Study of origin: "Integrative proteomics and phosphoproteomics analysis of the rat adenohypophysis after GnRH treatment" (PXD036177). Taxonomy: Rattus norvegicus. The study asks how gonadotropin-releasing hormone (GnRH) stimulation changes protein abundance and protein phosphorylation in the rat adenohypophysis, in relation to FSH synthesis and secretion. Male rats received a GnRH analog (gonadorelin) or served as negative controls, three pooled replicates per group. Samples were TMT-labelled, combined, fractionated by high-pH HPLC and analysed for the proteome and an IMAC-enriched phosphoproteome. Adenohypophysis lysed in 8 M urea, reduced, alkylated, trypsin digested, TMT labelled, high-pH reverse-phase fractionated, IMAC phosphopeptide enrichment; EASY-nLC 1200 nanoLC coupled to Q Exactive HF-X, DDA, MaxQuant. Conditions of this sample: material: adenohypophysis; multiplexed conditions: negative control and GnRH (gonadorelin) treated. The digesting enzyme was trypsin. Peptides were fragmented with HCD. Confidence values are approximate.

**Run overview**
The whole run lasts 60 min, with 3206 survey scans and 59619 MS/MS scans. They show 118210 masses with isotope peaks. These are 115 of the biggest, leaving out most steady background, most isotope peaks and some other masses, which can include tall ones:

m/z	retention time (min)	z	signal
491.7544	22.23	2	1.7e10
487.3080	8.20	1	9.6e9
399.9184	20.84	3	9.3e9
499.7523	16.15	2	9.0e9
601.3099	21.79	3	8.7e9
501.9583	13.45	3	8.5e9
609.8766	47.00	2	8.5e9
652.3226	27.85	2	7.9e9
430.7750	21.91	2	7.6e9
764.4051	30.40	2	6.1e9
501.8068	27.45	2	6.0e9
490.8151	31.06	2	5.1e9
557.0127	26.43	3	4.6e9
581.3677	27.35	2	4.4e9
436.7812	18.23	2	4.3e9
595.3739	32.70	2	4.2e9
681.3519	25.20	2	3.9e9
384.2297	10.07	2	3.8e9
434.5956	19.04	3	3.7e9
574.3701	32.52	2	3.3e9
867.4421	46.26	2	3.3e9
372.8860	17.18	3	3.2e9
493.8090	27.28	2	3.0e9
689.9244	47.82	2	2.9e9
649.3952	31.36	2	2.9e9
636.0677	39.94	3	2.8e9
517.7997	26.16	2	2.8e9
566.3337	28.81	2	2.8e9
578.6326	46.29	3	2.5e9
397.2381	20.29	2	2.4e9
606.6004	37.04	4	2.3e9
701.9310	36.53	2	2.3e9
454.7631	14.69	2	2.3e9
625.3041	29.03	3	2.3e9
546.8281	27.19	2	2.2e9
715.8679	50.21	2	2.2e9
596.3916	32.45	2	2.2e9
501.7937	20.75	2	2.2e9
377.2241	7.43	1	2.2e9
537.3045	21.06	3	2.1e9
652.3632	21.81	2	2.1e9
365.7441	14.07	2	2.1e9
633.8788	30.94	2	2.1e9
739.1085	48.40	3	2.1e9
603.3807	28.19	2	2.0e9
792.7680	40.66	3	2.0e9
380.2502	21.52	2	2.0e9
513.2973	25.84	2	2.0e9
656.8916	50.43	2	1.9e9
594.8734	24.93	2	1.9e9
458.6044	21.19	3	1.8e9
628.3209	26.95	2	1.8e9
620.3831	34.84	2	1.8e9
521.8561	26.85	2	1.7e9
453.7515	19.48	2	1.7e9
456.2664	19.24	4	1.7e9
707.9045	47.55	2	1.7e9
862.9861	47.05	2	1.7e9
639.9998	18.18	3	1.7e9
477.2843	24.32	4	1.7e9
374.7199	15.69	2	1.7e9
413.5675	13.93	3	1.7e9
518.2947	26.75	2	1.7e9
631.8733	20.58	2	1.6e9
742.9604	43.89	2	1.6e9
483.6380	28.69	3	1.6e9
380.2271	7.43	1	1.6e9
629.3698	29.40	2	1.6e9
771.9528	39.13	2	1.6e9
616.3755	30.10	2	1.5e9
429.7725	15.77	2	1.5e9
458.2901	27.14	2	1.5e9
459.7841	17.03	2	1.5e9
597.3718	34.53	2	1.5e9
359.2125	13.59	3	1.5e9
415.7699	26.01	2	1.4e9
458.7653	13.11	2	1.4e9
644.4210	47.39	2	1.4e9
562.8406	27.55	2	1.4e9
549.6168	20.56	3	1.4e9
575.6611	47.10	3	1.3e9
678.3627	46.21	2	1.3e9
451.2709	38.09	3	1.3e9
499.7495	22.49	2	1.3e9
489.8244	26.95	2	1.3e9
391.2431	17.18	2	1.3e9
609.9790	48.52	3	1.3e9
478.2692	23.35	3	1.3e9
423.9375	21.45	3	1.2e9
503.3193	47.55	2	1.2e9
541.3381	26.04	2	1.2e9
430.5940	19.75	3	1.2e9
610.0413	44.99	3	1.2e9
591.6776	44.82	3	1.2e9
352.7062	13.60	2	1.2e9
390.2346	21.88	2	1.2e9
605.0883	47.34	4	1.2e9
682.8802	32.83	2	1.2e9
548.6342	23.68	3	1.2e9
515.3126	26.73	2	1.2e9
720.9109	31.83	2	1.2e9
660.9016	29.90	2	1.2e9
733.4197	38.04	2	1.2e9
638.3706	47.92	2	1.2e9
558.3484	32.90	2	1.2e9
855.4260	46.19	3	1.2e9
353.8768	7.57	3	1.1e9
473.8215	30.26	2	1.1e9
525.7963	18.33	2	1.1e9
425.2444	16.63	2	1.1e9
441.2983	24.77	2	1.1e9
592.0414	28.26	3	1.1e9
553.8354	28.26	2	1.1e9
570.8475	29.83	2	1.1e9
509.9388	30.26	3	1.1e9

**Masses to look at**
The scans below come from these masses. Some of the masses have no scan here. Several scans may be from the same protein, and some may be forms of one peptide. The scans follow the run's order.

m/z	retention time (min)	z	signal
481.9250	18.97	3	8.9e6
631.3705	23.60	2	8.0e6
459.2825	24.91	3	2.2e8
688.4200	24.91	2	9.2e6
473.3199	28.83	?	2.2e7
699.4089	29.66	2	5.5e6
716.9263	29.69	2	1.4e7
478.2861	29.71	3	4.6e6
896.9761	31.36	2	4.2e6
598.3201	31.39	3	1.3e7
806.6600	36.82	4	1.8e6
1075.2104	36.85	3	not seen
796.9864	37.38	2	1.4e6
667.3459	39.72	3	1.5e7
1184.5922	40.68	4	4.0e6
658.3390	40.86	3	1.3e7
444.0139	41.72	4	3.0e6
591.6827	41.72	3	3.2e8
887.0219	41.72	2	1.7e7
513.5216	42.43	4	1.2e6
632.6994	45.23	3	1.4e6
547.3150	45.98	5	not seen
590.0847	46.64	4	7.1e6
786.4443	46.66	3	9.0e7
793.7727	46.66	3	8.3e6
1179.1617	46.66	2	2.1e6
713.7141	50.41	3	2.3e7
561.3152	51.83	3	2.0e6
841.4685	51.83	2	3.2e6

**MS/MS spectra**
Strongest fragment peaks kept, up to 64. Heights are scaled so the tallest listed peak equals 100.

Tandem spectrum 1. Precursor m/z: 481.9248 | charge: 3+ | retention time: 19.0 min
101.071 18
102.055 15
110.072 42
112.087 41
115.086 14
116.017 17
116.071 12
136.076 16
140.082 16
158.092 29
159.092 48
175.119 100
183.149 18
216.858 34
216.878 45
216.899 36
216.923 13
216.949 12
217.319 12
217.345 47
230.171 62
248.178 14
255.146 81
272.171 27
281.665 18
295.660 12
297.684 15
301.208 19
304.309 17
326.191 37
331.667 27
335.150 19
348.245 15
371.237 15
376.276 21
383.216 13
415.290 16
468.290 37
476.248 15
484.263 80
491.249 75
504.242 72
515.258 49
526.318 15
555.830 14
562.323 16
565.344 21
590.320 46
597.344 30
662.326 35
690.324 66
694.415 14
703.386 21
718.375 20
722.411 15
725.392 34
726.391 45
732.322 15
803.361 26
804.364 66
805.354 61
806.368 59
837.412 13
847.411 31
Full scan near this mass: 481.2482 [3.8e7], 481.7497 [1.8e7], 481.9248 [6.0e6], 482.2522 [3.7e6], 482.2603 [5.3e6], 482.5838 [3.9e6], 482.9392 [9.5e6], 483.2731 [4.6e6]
Assignment: [+229.1629]-TC[+57.0215]VQEITAHR
Chance of being right: 99%
Peaks accounted for:
| m/z | ion |
|---|---|
| 175.119 | y1 |
| 484.263 | y4 |
| 491.249 | b2 |
| 230.171 | tag ion |
| 590.320 | b3 |
| 726.391 | y6 |
| 110.072 | imm(H) |
| 112.087 | imm(R-NH3) |
| 847.411 | b5 |
| 597.344 | y5 |
| 158.092 | y1-NH3 |
| 718.375 | b4 |
| 101.071 | imm(Q) |
| 562.323 | a3 |
| 476.248 | prec-NH3+++ |
| 102.055 | imm(E) |
| 383.216 | y3 |
| 837.412 | y7-NH3 |

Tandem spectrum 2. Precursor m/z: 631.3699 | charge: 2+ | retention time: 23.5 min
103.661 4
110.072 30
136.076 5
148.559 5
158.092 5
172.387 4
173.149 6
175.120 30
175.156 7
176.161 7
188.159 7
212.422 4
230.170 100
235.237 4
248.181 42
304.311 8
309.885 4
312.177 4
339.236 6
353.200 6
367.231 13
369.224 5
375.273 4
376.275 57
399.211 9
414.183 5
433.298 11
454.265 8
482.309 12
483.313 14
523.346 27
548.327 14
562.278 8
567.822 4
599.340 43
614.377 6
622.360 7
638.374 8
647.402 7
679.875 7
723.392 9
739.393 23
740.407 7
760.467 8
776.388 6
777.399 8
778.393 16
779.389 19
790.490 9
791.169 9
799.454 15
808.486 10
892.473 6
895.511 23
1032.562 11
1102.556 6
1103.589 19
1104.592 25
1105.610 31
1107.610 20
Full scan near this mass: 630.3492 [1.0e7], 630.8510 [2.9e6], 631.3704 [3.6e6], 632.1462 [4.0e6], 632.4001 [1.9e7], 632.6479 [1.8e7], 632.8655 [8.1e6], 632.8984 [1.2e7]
Assignment: [+229.1629]-HSGIDFK[+229.1629]
Chance of being right: 95%
Peaks accounted for:
| m/z | ion |
|---|---|
| 230.170 | tag ion |
| 376.275 | y1 |
| 110.072 | imm(H) |
| 523.346 | y2 |
| 739.393 | b5 |
| 895.511 | y6 |
| 367.231 | b1 |
| 808.486 | y5 |
| 638.374 | y3 |
| 454.265 | b2 |
| 622.360 | prec-H2O++ |
| 339.236 | a1 |

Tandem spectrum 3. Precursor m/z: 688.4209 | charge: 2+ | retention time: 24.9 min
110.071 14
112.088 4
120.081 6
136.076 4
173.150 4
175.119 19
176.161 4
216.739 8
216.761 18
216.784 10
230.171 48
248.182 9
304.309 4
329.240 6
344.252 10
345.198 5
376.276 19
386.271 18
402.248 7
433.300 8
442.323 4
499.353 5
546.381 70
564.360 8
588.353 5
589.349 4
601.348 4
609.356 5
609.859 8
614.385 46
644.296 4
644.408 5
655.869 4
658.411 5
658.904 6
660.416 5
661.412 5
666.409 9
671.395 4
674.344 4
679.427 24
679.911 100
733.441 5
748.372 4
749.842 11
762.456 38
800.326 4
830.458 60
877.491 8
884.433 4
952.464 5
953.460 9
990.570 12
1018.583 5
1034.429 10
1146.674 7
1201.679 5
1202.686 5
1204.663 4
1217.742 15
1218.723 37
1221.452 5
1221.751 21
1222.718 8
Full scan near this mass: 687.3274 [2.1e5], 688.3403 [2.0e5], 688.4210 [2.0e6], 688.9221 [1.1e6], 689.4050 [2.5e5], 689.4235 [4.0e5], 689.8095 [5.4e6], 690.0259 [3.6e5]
Assignment: [+229.1629]-RIDTDLGK[+229.1629]
Chance of being right: 99%
Peaks accounted for:
| m/z | ion |
|---|---|
| 679.911 | prec-NH3++ |
| 546.381 | y3 |
| 830.458 | b5 |
| 230.171 | tag ion |
| 614.385 | b3 |
| 762.456 | y5 |
| 376.276 | y1 |
| 386.271 | b1 |
| 990.570 | y7 |
| 433.300 | y2 |
| 877.491 | y6 |
| 499.353 | b2 |
| 661.412 | y4 |
| 112.088 | imm(R-NH3) |

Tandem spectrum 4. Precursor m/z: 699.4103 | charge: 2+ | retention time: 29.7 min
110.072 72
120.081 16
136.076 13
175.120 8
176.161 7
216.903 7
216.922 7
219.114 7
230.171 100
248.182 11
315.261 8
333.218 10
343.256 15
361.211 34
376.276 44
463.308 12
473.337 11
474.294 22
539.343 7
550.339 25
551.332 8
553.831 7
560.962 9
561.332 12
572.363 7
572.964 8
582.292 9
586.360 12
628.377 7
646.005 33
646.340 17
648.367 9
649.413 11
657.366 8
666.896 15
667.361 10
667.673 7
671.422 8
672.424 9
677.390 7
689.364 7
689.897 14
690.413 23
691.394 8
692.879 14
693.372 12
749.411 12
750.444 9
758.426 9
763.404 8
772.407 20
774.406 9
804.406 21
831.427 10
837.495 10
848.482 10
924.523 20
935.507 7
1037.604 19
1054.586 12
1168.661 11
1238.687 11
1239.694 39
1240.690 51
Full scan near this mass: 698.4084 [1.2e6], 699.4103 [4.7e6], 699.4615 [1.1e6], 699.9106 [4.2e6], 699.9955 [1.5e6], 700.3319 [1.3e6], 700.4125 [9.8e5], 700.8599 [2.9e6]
Assignment: [+229.1629]-MLSSTVSSK[+229.1629]
Chance of being right: 99%
Peaks accounted for:
| m/z | ion |
|---|---|
| 230.171 | tag ion |
| 376.276 | y1 |
| 361.211 | b1 |
| 550.339 | y3 |
| 690.413 | prec-H2O++ |
| 474.294 | b2 |
| 924.523 | y7 |
| 1037.604 | y8 |
| 463.308 | y2 |
| 749.411 | b5 |
| 561.332 | b3 |
| 649.413 | y4 |
| 848.482 | b6 |
| 333.218 | a1 |
| 837.495 | y6 |
| 750.444 | y5 |
| 648.367 | b4 |
| 935.507 | b7 |

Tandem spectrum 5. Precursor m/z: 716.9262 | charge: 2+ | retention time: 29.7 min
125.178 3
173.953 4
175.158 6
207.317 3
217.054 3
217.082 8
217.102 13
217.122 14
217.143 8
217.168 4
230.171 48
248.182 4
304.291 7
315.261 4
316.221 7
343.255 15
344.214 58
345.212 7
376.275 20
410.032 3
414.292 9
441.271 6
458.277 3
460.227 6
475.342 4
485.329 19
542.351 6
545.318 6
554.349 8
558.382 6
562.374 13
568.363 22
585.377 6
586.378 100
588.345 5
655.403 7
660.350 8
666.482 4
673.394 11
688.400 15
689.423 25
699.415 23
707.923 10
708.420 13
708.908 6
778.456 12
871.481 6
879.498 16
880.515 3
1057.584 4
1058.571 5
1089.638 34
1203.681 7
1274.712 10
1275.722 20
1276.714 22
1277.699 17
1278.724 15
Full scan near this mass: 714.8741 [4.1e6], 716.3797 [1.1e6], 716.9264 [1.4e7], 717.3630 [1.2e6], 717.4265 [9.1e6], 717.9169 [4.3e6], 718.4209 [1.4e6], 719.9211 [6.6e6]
Assignment: [+229.1629]-NPLTSESVK[+229.1629]
Chance of being right: 99%
Peaks accounted for:
| m/z | ion |
|---|---|
| 344.214 | b1 |
| 230.171 | tag ion |
| 1089.638 | y8 |
| 376.275 | y1 |
| 879.498 | y6 |
| 708.420 | prec-NH3++ |
| 562.374 | y3 |
| 778.456 | y5 |
| 707.923 | prec-H2O++ |
| 554.349 | b3 |
| 316.221 | a1 |
| 655.403 | b4 |
| 545.318 | y8++ |
| 871.481 | b6 |
| 441.271 | b2 |
| 475.342 | y2 |
| 1057.584 | b8 |

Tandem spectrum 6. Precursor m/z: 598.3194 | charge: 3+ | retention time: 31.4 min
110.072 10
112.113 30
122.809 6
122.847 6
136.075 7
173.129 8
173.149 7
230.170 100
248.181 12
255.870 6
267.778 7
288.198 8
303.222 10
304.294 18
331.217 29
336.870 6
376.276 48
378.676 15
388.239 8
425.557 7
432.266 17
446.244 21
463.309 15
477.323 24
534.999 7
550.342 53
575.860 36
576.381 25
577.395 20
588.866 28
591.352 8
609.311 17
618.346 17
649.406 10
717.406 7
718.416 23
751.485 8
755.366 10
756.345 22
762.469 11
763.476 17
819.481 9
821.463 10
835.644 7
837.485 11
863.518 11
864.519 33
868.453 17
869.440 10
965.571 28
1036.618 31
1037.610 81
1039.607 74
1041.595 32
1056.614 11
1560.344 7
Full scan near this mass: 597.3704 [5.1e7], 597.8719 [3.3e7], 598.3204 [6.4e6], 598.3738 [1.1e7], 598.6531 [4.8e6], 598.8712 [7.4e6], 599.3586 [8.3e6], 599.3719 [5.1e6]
Relative to scan 4, the neutral mass is about 395.13 Da heavier. Shared peaks include scan 4's y1, y2, y3, y4, y6 and y8. Shifted by that mass: that scan's b1 to 756.345 (b4 here), b2 to 869.440 (b5 here).
Assignment: [+229.1629]-DTYM[+15.9949]LSSTVSSK[+229.1629]
Chance of being right: 99%
Peaks accounted for:
| m/z | ion |
|---|---|
| 230.170 | tag ion |
| 1037.610 | y8 |
| 550.342 | y3 |
| 376.276 | y1 |
| 756.345 | b4 |
| 446.244 | b2 |
| 609.311 | b3 |
| 463.309 | y2 |
| 837.485 | y6 |
| 869.440 | b5 |
| 649.406 | y4 |
| 819.481 | y6-H2O |
| 136.075 | imm(Y) |

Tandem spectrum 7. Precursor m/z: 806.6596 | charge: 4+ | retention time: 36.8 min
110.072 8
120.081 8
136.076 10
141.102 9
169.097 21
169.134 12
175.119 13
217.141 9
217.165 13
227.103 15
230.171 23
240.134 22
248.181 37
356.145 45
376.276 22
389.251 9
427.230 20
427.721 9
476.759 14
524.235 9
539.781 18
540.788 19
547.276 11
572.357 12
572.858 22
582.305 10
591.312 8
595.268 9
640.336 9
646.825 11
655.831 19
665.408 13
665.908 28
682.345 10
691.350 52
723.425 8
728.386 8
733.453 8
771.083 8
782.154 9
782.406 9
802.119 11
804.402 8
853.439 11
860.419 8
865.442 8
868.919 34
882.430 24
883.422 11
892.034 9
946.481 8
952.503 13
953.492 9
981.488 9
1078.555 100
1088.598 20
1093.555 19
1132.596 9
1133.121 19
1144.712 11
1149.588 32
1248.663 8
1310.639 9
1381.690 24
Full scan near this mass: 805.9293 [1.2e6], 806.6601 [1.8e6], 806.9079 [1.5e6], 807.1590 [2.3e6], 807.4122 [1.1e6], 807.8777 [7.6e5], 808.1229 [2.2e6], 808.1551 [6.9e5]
Assignment: [+229.1629]-THADAQVQTEAPEEPAAVAPVSQYDTLR
Chance of being right: 99%
Peaks accounted for:
| m/z | ion |
|---|---|
| 1078.555 | y9 |
| 691.350 | b11++ |
| 356.145 | int PEE |
| 868.919 | b14++ |
| 1149.588 | y10 |
| 882.430 | y7 |
| 1381.690 | b11 |
| 230.171 | tag ion |
| 240.134 | int PAA |
| 169.097 | int AP |
| 427.230 | b6++ |
| 540.788 | b8++ |
| 655.831 | b10++ |
| 539.781 | y9++ |
| 227.103 | int PE |
| 476.759 | b7++ |
| 175.119 | y1 |
| 952.503 | b7 |
| 646.825 | b10-H2O++ |
| 853.439 | b6 |
| 582.305 | b9-H2O++ |
| 136.076 | imm(Y) |
| 682.345 | b11-H2O++ |
| 981.488 | y8 |
| 141.102 | int AP-CO |
| 389.251 | y3 |
| 524.235 | int PEEPA |
| 1310.639 | b10 |
| 110.072 | imm(H) |
| 804.402 | b13++ |
| 591.312 | b9++ |
| 1248.663 | y11 |
| 860.419 | b14-NH3++ |

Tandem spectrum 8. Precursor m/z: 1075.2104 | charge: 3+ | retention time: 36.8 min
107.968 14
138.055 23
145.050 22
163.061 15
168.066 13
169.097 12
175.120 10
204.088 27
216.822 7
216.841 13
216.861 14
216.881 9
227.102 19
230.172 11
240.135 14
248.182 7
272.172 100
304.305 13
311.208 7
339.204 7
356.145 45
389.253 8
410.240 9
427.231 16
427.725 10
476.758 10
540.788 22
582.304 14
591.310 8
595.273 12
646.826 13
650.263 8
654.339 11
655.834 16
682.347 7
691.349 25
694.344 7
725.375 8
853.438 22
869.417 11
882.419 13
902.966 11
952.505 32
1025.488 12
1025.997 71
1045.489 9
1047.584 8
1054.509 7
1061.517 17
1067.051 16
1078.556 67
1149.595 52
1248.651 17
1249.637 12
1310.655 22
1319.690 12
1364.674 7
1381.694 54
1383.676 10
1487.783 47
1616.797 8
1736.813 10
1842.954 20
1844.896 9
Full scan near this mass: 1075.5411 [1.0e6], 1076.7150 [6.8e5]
The same neutral mass as scan 7, at another charge and at about the same time. Shared peaks include scan 7's b11, b11++, y1, y3, y7, y9, y10 and y11.
Assignment: [+229.1629]-THADAQVQTEAPEEPAAVAPVSQYDTLR
Chance of being right: 99%
Peaks accounted for:
| m/z | ion |
|---|---|
| 1078.556 | y9 |
| 1381.694 | b11 |
| 1149.595 | y10 |
| 1487.783 | y14 |
| 356.145 | int PEE |
| 952.505 | b7 |
| 691.349 | b11++ |
| 540.788 | b8++ |
| 1310.655 | b10 |
| 853.438 | b6 |
| 1842.954 | y17 |
| 227.102 | int PE |
| 1248.651 | y11 |
| 1061.517 | y9-NH3 |
| 427.231 | int AQVQ |
| 655.834 | b10++ |
| 240.135 | int PAA |
| 582.304 | b9-H2O++ |
| 882.419 | y7 |
| 646.826 | b10-H2O++ |
| 169.097 | int AP |
| 1319.690 | y12 |
| 595.273 | int PEEPAA |
| 654.339 | b4 |
| 230.172 | tag ion |
| 1736.813 | b14 |
| 476.758 | b7++ |
| 175.120 | y1 |
| 410.240 | int PAAVA |
| 725.375 | b5 |
| 591.310 | b9++ |
| 389.253 | y3 |
| 1616.797 | y15 |
| 1364.674 | b11-NH3 |
| 339.204 | int PAAV |
| 682.347 | b11-H2O++ |

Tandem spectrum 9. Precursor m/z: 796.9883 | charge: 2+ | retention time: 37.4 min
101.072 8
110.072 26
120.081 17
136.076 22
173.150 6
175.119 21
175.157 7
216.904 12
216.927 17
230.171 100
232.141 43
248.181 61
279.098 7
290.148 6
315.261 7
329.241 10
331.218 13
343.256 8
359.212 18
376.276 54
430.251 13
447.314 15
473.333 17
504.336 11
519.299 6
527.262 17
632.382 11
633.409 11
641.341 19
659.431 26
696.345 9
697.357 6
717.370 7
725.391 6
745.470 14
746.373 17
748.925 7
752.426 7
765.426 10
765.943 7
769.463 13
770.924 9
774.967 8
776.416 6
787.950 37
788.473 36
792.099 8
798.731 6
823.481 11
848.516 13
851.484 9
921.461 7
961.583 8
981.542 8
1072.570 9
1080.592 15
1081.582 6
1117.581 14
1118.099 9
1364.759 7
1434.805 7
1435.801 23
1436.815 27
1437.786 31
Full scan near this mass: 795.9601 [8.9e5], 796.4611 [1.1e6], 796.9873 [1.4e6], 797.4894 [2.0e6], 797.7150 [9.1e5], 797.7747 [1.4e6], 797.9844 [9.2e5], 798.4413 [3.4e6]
Assignment: [+229.1629]-TTSLLSQSVAK[+229.1629]
Chance of being right: 99%
Peaks accounted for:
| m/z | ion |
|---|---|
| 230.171 | tag ion |
| 376.276 | y1 |
| 788.473 | prec-NH3++ |
| 447.314 | y2 |
| 745.470 | b5 |
| 331.218 | b1 |
| 848.516 | y6 |
| 632.382 | b4 |
| 633.409 | y4 |
| 961.583 | y7 |
| 101.072 | imm(Q) |
| 519.299 | b3 |

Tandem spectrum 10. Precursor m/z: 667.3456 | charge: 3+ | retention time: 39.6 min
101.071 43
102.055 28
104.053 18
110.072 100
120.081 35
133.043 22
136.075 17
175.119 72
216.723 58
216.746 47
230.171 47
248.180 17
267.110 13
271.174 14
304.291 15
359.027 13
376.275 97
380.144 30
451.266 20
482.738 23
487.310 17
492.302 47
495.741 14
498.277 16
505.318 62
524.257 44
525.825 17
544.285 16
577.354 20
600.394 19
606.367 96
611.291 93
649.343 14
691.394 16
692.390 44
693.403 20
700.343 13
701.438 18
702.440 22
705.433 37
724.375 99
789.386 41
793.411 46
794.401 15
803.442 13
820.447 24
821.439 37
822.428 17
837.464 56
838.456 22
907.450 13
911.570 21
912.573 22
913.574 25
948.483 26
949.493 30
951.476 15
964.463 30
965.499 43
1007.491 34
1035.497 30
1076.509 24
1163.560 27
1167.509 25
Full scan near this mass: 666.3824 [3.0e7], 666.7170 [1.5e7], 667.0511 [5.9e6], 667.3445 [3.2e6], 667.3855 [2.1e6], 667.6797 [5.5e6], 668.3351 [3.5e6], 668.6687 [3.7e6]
Assignment: [+229.1629]-VYWDNGAQIISPHDR
Chance of being right: 99%
Peaks accounted for:
| m/z | ion |
|---|---|
| 110.072 | imm(H) |
| 724.375 | y6 |
| 611.291 | y5 |
| 175.119 | y1 |
| 837.464 | y7 |
| 230.171 | tag ion |
| 492.302 | b2 |
| 793.411 | b4 |
| 524.257 | y4 |
| 965.499 | y8 |
| 101.071 | imm(Q) |
| 949.493 | y8-NH3 isotope |
| 964.463 | b6 |
| 1035.497 | b7 |
| 1163.560 | b8 |
| 948.483 | y8-NH3 |
| 820.447 | y7-NH3 |
| 136.075 | imm(Y) |
| 907.450 | b5 |
Probably co-isolated: [+229.1629]-SGIITPIHEQWEK[+229.1629]/3 at m/z 666.05, with y1 376.275, b3 487.310, y2 505.318, b4 600.394, y3 691.394, b5 701.438, b7 911.570

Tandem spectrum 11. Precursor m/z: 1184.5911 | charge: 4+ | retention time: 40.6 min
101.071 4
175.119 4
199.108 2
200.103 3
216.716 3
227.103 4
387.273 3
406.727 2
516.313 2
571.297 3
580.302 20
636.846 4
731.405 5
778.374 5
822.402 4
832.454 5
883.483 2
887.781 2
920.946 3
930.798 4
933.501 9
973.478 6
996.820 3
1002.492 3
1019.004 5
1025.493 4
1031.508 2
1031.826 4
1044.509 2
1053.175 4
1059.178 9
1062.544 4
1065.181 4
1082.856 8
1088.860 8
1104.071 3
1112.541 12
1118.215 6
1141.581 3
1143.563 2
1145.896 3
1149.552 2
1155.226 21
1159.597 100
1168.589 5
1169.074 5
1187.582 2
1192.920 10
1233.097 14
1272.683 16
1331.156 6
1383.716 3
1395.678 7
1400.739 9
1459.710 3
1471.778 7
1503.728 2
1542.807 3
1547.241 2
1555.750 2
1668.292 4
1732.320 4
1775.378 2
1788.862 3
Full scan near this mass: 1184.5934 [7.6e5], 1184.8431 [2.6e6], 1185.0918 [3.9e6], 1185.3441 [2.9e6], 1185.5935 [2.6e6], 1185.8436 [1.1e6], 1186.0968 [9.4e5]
Assignment: no peptide assigned

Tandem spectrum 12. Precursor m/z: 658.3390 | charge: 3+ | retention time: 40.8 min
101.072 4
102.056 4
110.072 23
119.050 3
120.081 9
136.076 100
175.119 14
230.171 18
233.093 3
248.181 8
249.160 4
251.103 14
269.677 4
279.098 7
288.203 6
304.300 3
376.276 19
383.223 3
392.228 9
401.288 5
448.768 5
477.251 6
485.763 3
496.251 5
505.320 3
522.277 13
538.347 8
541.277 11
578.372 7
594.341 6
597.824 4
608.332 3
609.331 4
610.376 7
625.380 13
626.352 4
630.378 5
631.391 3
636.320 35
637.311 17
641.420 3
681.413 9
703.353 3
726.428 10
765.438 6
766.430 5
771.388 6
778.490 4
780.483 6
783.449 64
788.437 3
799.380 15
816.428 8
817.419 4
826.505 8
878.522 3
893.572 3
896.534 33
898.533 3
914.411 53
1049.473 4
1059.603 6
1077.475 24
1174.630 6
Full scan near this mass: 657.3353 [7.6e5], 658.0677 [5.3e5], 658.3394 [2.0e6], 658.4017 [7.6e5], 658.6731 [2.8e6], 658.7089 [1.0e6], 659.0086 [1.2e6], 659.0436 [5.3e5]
Assignment: [+229.1629]-YENYN[+0.9840]YLGTSHLLR
Chance of being right: 99%
Peaks accounted for:
| m/z | ion |
|---|---|
| 136.076 | imm(Y) |
| 783.449 | y7 |
| 914.411 | b5 |
| 636.320 | b3 |
| 896.534 | y8 |
| 1077.475 | b6 |
| 110.072 | imm(H) |
| 230.171 | tag ion |
| 799.380 | b4 |
| 251.103 | int YN[+0.9840]-CO |
| 175.119 | y1 |
| 522.277 | b2 |
| 625.380 | y5 |
| 726.428 | y6 |
| 392.228 | y7++ |
| 538.347 | y4 |
| 279.098 | int YN[+0.9840] |
| 765.438 | y7-H2O |
| 1059.603 | y9 |
| 288.203 | y2 |
| 1174.630 | y10 |
| 771.388 | a4 |
| 401.288 | y3 |
| 448.768 | y8++ |
| 269.677 | y4++ |
| 102.056 | imm(E) |
| 1049.473 | a6 |
| 878.522 | y8-H2O |
| 383.223 | y7-H2O++ |

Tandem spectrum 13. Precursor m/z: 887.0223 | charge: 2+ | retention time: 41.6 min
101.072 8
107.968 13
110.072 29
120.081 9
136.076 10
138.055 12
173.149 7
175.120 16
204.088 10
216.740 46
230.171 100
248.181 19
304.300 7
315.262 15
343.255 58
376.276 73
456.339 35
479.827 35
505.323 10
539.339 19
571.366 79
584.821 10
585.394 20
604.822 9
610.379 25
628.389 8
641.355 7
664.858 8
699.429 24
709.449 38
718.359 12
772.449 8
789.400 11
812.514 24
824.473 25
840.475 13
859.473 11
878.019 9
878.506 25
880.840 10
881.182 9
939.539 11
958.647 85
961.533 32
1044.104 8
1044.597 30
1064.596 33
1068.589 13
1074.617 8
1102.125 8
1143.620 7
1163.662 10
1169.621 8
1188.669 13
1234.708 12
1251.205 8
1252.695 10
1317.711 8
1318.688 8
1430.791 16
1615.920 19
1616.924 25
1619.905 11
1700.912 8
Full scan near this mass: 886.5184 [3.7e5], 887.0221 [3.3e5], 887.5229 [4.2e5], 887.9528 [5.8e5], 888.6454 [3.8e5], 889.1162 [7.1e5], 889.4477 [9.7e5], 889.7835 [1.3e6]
Assignment: [+229.1629]-IIENLHDVAYK[+229.1629]
Chance of being right: 99%
Peaks accounted for:
| m/z | ion |
|---|---|
| 230.171 | tag ion |
| 376.276 | y1 |
| 343.255 | b1 |
| 709.449 | y4 |
| 456.339 | b2 |
| 1064.596 | b7 |
| 961.533 | y6 |
| 110.072 | imm(H) |
| 878.506 | prec-NH3++ |
| 824.473 | y5 |
| 610.379 | y3 |
| 699.429 | b4 |
| 812.514 | b5 |
| 539.339 | y2 |
| 1430.791 | y10 |
| 315.262 | a1 |
| 1188.669 | y8 |
| 1234.708 | b9 |
| 136.076 | imm(Y) |
| 1163.662 | b8 |
| 878.019 | prec-H2O++ |
| 1317.711 | y9 |
| 1074.617 | y7 |

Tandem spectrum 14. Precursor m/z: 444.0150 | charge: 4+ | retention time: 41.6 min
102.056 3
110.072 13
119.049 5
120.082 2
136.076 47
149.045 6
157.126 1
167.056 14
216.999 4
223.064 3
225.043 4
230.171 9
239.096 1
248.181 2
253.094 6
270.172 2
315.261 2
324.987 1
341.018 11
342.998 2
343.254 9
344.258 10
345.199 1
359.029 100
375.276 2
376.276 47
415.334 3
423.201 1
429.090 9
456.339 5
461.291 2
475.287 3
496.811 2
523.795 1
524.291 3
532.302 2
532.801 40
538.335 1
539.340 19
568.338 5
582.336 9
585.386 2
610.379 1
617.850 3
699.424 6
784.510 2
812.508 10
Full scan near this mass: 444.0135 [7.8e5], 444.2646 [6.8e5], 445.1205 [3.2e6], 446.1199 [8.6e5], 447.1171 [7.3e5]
The same neutral mass as scan 13, at another charge and at about the same time. Shared peaks include that scan's b1, b2, b4, b5, y1, y2 and y3.
Assignment: [+229.1629]-IIENLHDVAYK[+229.1629]
Chance of being right: 99%
Peaks accounted for:
| m/z | ion |
|---|---|
| 376.276 | y1 |
| 136.076 | imm(Y) |
| 532.801 | b7++ |
| 539.340 | y2 |
| 110.072 | imm(H) |
| 812.508 | b5 |
| 230.171 | tag ion |
| 582.336 | b8++ |
| 343.254 | b1 |
| 253.094 | int HD |
| 699.424 | b4 |
| 456.339 | b2 |
| 475.287 | b6++ |
| 617.850 | b9++ |
| 102.056 | imm(E) |
| 524.291 | b7-NH3++ |
| 270.172 | y2++ |
| 585.386 | b3 |
| 315.261 | a1 |
| 784.510 | a5 |
| 610.379 | y3 |
| 523.795 | b7-H2O++ |
| 423.201 | int HDVA |

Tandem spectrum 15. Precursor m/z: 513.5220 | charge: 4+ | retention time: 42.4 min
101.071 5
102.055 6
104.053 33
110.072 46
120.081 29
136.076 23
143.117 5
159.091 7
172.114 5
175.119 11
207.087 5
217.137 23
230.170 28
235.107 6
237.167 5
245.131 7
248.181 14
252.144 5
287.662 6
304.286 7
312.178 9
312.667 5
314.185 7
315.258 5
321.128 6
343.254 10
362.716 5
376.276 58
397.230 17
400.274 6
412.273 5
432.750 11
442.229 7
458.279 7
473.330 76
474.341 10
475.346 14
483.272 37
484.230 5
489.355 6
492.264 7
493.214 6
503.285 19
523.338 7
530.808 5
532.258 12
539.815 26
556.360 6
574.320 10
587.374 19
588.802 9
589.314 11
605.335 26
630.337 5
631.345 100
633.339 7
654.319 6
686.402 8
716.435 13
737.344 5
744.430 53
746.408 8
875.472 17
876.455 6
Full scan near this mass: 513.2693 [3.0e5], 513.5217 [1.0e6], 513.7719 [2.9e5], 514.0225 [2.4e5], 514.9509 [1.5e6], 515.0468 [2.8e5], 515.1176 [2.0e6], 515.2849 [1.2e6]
Assignment: [+229.1629]-LC[+57.0215]AGIMITAS[+79.9663]HNPK[+229.1629]
Chance of being right: 98%
Peaks accounted for:
| m/z | ion |
|---|---|
| 631.345 | b4 |
| 473.330 | y2 |
| 376.276 | y1 |
| 744.430 | b5 |
| 110.072 | imm(H) |
| 483.272 | y7-H3PO4++ |
| 104.053 | imm(M) |
| 230.170 | tag ion |
| 605.335 | y9-H3PO4++ |
| 539.815 | y8-H3PO4++ |
| 217.137 | int IM-CO |
| 503.285 | b2 |
| 587.374 | y3 |
| 397.230 | y5-H3PO4++ |
| 875.472 | b6 |
| 716.435 | a5 |
| 532.258 | y7++ |
| 432.750 | y6-H3PO4++ |
| 574.320 | b3 |
| 343.254 | b1 |
| 588.802 | y8++ |
| 245.131 | int IM |
| 654.319 | y9++ |
| 362.716 | y4++ |
| 315.258 | a1 |
| 237.167 | y2++ |

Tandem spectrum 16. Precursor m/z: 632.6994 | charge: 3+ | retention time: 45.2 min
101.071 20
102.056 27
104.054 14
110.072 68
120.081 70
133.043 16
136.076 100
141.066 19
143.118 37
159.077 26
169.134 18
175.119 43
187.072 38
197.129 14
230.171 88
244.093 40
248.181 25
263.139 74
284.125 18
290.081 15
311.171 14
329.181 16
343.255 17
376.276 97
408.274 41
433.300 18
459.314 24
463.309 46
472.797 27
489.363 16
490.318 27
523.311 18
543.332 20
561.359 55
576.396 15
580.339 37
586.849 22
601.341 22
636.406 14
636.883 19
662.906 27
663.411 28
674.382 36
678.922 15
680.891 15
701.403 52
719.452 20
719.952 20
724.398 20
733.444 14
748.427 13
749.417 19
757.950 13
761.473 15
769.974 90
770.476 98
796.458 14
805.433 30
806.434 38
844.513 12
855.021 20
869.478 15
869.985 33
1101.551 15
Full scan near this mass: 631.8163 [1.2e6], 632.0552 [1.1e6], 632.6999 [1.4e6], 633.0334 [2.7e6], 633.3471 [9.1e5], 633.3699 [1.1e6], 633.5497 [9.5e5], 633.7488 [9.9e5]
Assignment: [+229.1629]-IK[+229.1629]N[+0.9840]EIDSTLTFR
Chance of being right: 50%
Peaks accounted for:
| m/z | ion |
|---|---|
| 230.171 | tag ion |
| 120.081 | imm(F) |
| 175.119 | y1 |
| 408.274 | b3++ |
| 472.797 | b4++ |
| 102.056 | imm(E) |
| 586.849 | b6++ |
| 724.398 | y6 |
| 343.255 | b1 |
| 680.891 | b8++ |

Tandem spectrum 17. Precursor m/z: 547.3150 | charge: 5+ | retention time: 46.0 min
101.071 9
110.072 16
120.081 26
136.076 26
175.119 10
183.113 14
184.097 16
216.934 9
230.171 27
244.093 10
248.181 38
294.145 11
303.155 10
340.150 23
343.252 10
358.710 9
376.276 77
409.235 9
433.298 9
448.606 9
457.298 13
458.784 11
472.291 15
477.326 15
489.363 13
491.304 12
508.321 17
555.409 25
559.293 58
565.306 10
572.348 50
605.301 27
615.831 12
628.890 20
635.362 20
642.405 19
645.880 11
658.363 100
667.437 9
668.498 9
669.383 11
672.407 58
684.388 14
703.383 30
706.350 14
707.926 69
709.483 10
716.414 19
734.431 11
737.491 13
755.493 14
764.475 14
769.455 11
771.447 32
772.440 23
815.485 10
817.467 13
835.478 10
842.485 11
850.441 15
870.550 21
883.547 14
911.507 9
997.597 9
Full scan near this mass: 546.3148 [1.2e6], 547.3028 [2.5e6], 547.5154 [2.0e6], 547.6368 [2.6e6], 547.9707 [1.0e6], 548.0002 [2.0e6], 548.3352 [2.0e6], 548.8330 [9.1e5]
Assignment: [+229.1629]-ALAFHPVEPVLVTASEDHTLK[+229.1629]
Chance of being right: 90%
Peaks accounted for:
| m/z | ion |
|---|---|
| 376.276 | y1 |
| 771.447 | y12++ |
| 230.171 | tag ion |
| 120.081 | imm(F) |
| 110.072 | imm(H) |
| 489.363 | y2 |
| 615.831 | y9++ |
| 769.455 | b5 |
| 645.880 | b10++ |
| 842.485 | y5 |
| 565.306 | y8++ |
Probably co-isolated: [+229.1629]-IEYVTVTPEGFR/3 at m/z 547.30, with y1 175.119, y5 605.301, b3 635.362, y6 706.350, b4 734.431, b5 835.478

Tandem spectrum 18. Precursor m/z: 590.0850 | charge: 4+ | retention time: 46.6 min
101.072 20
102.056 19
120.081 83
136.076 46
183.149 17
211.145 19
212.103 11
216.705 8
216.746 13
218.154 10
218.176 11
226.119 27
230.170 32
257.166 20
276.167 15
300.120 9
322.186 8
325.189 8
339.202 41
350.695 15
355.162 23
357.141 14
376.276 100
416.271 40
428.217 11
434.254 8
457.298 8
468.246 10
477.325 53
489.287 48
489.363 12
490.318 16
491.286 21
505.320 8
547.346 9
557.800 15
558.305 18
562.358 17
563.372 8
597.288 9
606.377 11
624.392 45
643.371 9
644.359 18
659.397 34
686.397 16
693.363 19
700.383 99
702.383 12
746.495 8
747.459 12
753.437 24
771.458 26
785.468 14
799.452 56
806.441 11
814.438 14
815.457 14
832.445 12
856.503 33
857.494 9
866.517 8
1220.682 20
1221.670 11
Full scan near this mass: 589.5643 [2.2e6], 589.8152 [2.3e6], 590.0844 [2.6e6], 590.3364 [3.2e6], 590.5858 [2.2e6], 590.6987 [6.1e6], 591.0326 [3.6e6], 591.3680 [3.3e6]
Assignment: [+229.1629]-TSAPGGVPLQPQELEFTK[+229.1629]
Chance of being right: 99%
Peaks accounted for:
| m/z | ion |
|---|---|
| 376.276 | y1 |
| 700.383 | b6 |
| 120.081 | imm(F) |
| 799.452 | b7 |
| 477.325 | y2 |
| 489.287 | b3 |
| 624.392 | y3 |
| 339.202 | int PLQ |
| 230.170 | tag ion |
| 226.119 | int APG |
| 771.458 | a7 |
| 753.437 | y4 |
| 355.162 | int PQE |
| 101.072 | imm(Q) |
| 1220.682 | y8 |
| 102.056 | imm(E) |
| 606.377 | y3-H2O |
| 212.103 | int PGG |
| 468.246 | int PQEL |
| 597.288 | int PQELE |
| 866.517 | y5 |

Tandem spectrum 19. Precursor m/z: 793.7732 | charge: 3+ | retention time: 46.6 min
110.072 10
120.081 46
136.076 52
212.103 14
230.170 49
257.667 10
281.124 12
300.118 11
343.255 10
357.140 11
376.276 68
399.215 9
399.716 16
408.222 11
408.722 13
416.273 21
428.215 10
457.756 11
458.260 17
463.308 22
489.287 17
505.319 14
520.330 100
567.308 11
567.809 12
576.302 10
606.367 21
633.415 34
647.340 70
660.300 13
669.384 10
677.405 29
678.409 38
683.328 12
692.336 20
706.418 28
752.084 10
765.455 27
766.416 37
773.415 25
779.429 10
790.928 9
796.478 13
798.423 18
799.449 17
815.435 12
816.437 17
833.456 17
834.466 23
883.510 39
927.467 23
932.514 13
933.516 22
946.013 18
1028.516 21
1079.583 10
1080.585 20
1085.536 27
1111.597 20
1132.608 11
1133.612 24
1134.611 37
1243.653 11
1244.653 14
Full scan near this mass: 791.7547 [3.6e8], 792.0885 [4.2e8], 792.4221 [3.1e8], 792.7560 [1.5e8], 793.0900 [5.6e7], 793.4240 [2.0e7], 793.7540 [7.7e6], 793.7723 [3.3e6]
Assignment: unidentified

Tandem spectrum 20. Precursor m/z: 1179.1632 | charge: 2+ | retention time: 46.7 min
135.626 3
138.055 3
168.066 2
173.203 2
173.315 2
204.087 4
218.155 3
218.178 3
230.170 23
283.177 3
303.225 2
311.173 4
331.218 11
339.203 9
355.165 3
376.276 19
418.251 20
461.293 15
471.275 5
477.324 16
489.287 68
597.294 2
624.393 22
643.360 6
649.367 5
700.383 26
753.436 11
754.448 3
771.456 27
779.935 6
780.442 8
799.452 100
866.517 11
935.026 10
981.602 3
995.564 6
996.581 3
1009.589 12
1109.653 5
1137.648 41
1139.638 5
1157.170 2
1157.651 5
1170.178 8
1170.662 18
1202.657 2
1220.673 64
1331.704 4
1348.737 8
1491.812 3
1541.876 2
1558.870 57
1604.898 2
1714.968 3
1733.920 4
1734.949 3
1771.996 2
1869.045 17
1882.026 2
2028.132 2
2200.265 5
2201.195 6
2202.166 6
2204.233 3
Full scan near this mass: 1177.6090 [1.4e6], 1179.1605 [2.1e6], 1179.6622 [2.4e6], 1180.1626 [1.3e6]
The same neutral mass as scan 18, in a different charge state and at about the same time. The peaks in common include scan 18's b6, b7, y1, y2, y3, y4, y5 and y8.
Assignment: [+229.1629]-TSAPGGVPLQPQELEFTK[+229.1629]
Chance of being right: 99%
Peaks accounted for:
| m/z | ion |
|---|---|
| 799.452 | b7 |
| 489.287 | b3 |
| 1220.673 | y8 |
| 1558.870 | y11 |
| 1137.648 | b10 |
| 771.456 | a7 |
| 700.383 | b6 |
| 230.170 | tag ion |
| 624.393 | y3 |
| 418.251 | b2 |
| 376.276 | y1 |
| 1869.045 | y15 |
| 477.324 | y2 |
| 461.293 | a3 |
| 1009.589 | b9 |
| 331.218 | b1 |
| 866.517 | y5 |
| 753.436 | y4 |
| 935.026 | y15++ |
| 339.203 | int PLQ |
| 1348.737 | y9 |
| 780.442 | y11++ isotope |
| 643.360 | b5 |
| 995.564 | y6 |
| 779.935 | y11++ |
| 1109.653 | a10 |
| 471.275 | b3-H2O |
| 1331.704 | y9-NH3 |
| 1733.920 | b15 |
| 311.173 | int PGGV |
| 355.165 | int PQE |
| 1714.968 | y13 |
| 1491.812 | b13 |
| 303.225 | a1 |
| 1771.996 | y14 |
| 1202.657 | y8-H2O |
| 1604.898 | b14 |

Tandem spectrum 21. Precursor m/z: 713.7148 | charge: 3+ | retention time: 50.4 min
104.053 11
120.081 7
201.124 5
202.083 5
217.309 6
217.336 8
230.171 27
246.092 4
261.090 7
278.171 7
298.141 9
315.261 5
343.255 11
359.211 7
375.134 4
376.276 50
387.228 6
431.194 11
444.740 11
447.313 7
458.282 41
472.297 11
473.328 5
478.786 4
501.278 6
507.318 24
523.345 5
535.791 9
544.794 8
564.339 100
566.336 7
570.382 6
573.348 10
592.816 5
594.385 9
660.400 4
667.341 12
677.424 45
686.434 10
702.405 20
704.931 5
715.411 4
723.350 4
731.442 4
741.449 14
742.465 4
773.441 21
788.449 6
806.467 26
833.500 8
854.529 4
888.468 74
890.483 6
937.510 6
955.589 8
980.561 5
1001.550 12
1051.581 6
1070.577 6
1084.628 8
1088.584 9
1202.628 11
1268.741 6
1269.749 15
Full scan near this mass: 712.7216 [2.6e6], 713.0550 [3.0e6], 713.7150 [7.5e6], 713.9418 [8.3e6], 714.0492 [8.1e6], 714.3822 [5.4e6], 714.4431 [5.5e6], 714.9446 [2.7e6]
Assignment: [+229.1629]-EVPFADLSNMEIGMK[+229.1629]
Chance of being right: 99%
Peaks accounted for:
| m/z | ion |
|---|---|
| 564.339 | y3 |
| 888.468 | b6 |
| 376.276 | y1 |
| 677.424 | y4 |
| 458.282 | b2 |
| 230.171 | tag ion |
| 806.467 | y5 |
| 507.318 | y2 |
| 773.441 | b5 |
| 702.405 | b4 |
| 1001.550 | b7 |
| 431.194 | int PFAD |
| 104.053 | imm(M) |
| 1202.628 | b9 |
| 1088.584 | b8 |
| 261.090 | int ME |
| 120.081 | imm(F) |
| 359.211 | b1 |
| 788.449 | y5-H2O |
| 1070.577 | b8-H2O |
| 937.510 | y6 |
| 201.124 | int LS |
| 202.083 | int SN |
| 375.134 | int NME |
| 246.092 | int NM |
| 660.400 | y4-NH3 |

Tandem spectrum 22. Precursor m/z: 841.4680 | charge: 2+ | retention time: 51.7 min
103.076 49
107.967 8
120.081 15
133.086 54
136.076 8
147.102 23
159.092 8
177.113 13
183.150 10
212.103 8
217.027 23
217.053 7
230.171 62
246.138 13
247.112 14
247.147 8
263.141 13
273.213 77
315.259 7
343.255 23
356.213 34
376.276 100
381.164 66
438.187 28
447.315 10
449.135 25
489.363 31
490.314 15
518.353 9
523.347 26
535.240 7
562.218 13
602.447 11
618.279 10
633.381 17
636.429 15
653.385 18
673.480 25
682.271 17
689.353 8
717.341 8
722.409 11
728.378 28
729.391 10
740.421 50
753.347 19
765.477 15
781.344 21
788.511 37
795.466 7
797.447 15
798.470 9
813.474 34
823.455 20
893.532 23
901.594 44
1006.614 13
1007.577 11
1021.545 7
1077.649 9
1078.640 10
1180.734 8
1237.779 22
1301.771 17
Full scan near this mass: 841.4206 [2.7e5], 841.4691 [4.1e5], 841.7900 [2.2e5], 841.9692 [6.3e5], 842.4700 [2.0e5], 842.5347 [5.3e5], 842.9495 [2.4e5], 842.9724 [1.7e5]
Assignment: [+229.1629]-C[+47.9847]GPM[+15.9949]VLDALIK[+229.1629]
Chance of being right: 90%
Peaks accounted for:
| m/z | ion |
|---|---|
| 376.276 | y1 |
| 381.164 | b1 |
| 230.171 | tag ion |
| 901.594 | y6 |
| 788.511 | y5 |
| 489.363 | y2 |
| 438.187 | b2 |
| 673.480 | y4 |
| 1237.779 | y10-CH4SO |
| 781.344 | b5 |
| 753.347 | a5 |
| 682.271 | b4 |
| 1301.771 | y10 |
| 602.447 | y3 |
| 618.279 | b4-CH4SO |
| 717.341 | b5-CH4SO |
| 535.240 | b3 |

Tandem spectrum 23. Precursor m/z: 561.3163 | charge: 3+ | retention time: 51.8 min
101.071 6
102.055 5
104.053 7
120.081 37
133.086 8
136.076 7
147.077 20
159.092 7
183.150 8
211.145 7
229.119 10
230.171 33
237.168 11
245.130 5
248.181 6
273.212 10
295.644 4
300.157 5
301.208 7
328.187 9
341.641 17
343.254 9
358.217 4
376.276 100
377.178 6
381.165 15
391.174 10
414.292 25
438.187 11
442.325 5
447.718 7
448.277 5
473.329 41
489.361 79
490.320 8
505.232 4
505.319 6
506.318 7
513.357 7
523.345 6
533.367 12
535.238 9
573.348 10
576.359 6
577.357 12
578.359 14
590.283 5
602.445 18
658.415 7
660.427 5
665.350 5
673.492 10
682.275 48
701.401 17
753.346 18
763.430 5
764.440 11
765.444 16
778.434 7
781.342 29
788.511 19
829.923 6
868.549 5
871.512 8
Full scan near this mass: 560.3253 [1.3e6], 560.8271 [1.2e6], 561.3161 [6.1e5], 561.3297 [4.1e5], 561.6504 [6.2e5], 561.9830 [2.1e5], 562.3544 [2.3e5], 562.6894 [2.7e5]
The same neutral mass as scan 22, in a different charge state and at about the same time. The peaks in common include that scan's b2, b3, b4, b5, y1, y2, y3 and y5.
Assignment: [+229.1629]-C[+47.9847]GPM[+15.9949]VLDALIK[+229.1629]
Chance of being right: 90%
Peaks accounted for:
| m/z | ion |
|---|---|
| 376.276 | y1 |
| 489.361 | y2 |
| 682.275 | b4 |
| 230.171 | tag ion |
| 781.342 | b5 |
| 788.511 | y5 |
| 602.445 | y3 |
| 753.346 | a5 |
| 381.165 | b1 |
| 438.187 | b2 |
| 535.238 | b3 |
| 328.187 | int VLD |
| 104.053 | imm(M) |
| 300.157 | int LDA |

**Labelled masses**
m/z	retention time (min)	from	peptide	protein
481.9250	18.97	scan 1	[+229.1629]-TC[+57.0215]VQEITAHR	Strn3
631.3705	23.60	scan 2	[+229.1629]-HSGIDFK[+229.1629]	Ilk
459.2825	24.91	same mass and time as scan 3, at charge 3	[+229.1629]-RIDTDLGK[+229.1629]	Sdhb
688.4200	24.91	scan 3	[+229.1629]-RIDTDLGK[+229.1629]	Sdhb
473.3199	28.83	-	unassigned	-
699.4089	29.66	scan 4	[+229.1629]-MLSSTVSSK[+229.1629]	Pgm2
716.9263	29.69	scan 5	[+229.1629]-NPLTSESVK[+229.1629]	Pgm2
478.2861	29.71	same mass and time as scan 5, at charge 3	[+229.1629]-NPLTSESVK[+229.1629]	Pgm2
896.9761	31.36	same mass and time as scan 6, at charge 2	[+229.1629]-DTYM[+15.9949]LSSTVSSK[+229.1629]	Pgm2
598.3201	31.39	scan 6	[+229.1629]-DTYM[+15.9949]LSSTVSSK[+229.1629]	Pgm2
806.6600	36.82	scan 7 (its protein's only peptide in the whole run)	[+229.1629]-THADAQVQTEAPEEPAAVAPVSQYDTLR	Dync2i2 (rests on one peptide)
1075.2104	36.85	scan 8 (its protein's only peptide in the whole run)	[+229.1629]-THADAQVQTEAPEEPAAVAPVSQYDTLR	Dync2i2 (rests on one peptide)
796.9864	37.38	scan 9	[+229.1629]-TTSLLSQSVAK[+229.1629]	Uqcrc2
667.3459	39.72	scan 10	[+229.1629]-VYWDNGAQIISPHDR	Pgm2
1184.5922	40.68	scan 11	unassigned	-
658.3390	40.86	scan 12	[+229.1629]-YENYN[+0.9840]YLGTSHLLR	Uqcrc2
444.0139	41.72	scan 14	[+229.1629]-IIENLHDVAYK[+229.1629]	Uqcrc2
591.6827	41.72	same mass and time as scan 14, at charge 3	[+229.1629]-IIENLHDVAYK[+229.1629]	Uqcrc2
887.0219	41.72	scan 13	[+229.1629]-IIENLHDVAYK[+229.1629]	Uqcrc2
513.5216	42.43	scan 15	[+229.1629]-LC[+57.0215]AGIMITAS[+79.9663]HNPK[+229.1629]	Pgm2
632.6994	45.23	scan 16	[+229.1629]-IK[+229.1629]N[+0.9840]EIDSTLTFR (only a guess)	Sdhb, if the peptide is right
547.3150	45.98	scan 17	[+229.1629]-ALAFHPVEPVLVTASEDHTLK[+229.1629]	Strn3
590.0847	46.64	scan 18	[+229.1629]-TSAPGGVPLQPQELEFTK[+229.1629]	Uqcrc2
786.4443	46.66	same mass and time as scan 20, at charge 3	[+229.1629]-TSAPGGVPLQPQELEFTK[+229.1629]	Uqcrc2
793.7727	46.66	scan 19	unassigned	-
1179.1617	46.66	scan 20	[+229.1629]-TSAPGGVPLQPQELEFTK[+229.1629]	Uqcrc2
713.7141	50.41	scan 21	[+229.1629]-EVPFADLSNMEIGMK[+229.1629]	Ilk
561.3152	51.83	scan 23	[+229.1629]-C[+47.9847]GPM[+15.9949]VLDALIK[+229.1629]	Sdhb
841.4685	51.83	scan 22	[+229.1629]-C[+47.9847]GPM[+15.9949]VLDALIK[+229.1629]	Sdhb

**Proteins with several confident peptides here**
- Scans 1 and 17: 2 peptides of Striatin-3 (Strn3, P58405). These scans cover residues 482-502 and 753-762 of its 794 residues.
- Scans 2 and 21: 2 peptides of Scaffold protein ILK (Ilk, Q99J82). These scans cover residues 185-191 and 389-403 of its 452 residues.
- Scans 3, 22 and 23: 2 peptides of Succinate dehydrogenase [ubiquinone] iron-sulfur subunit, mitochondrial (Sdhb, P21913). These scans cover residues 70-80 and 118-125 of its 282 residues. Scan 16 may belong here too.
- Scans 4, 5, 6, 10 and 15: 5 peptides of Phosphoglucomutase 2 (Pgm2, F7FLB2). These scans cover residues 59-67, 187-200, 207-221 and 402-413 of its 643 residues.
- Scans 9, 12, 13, 14, 18 and 20: 4 peptides of Cytochrome b-c1 complex subunit 2, mitochondrial (Uqcrc2, P32551). These scans cover residues 24-41, 70-83, 172-182 and 304-314 of its 452 residues.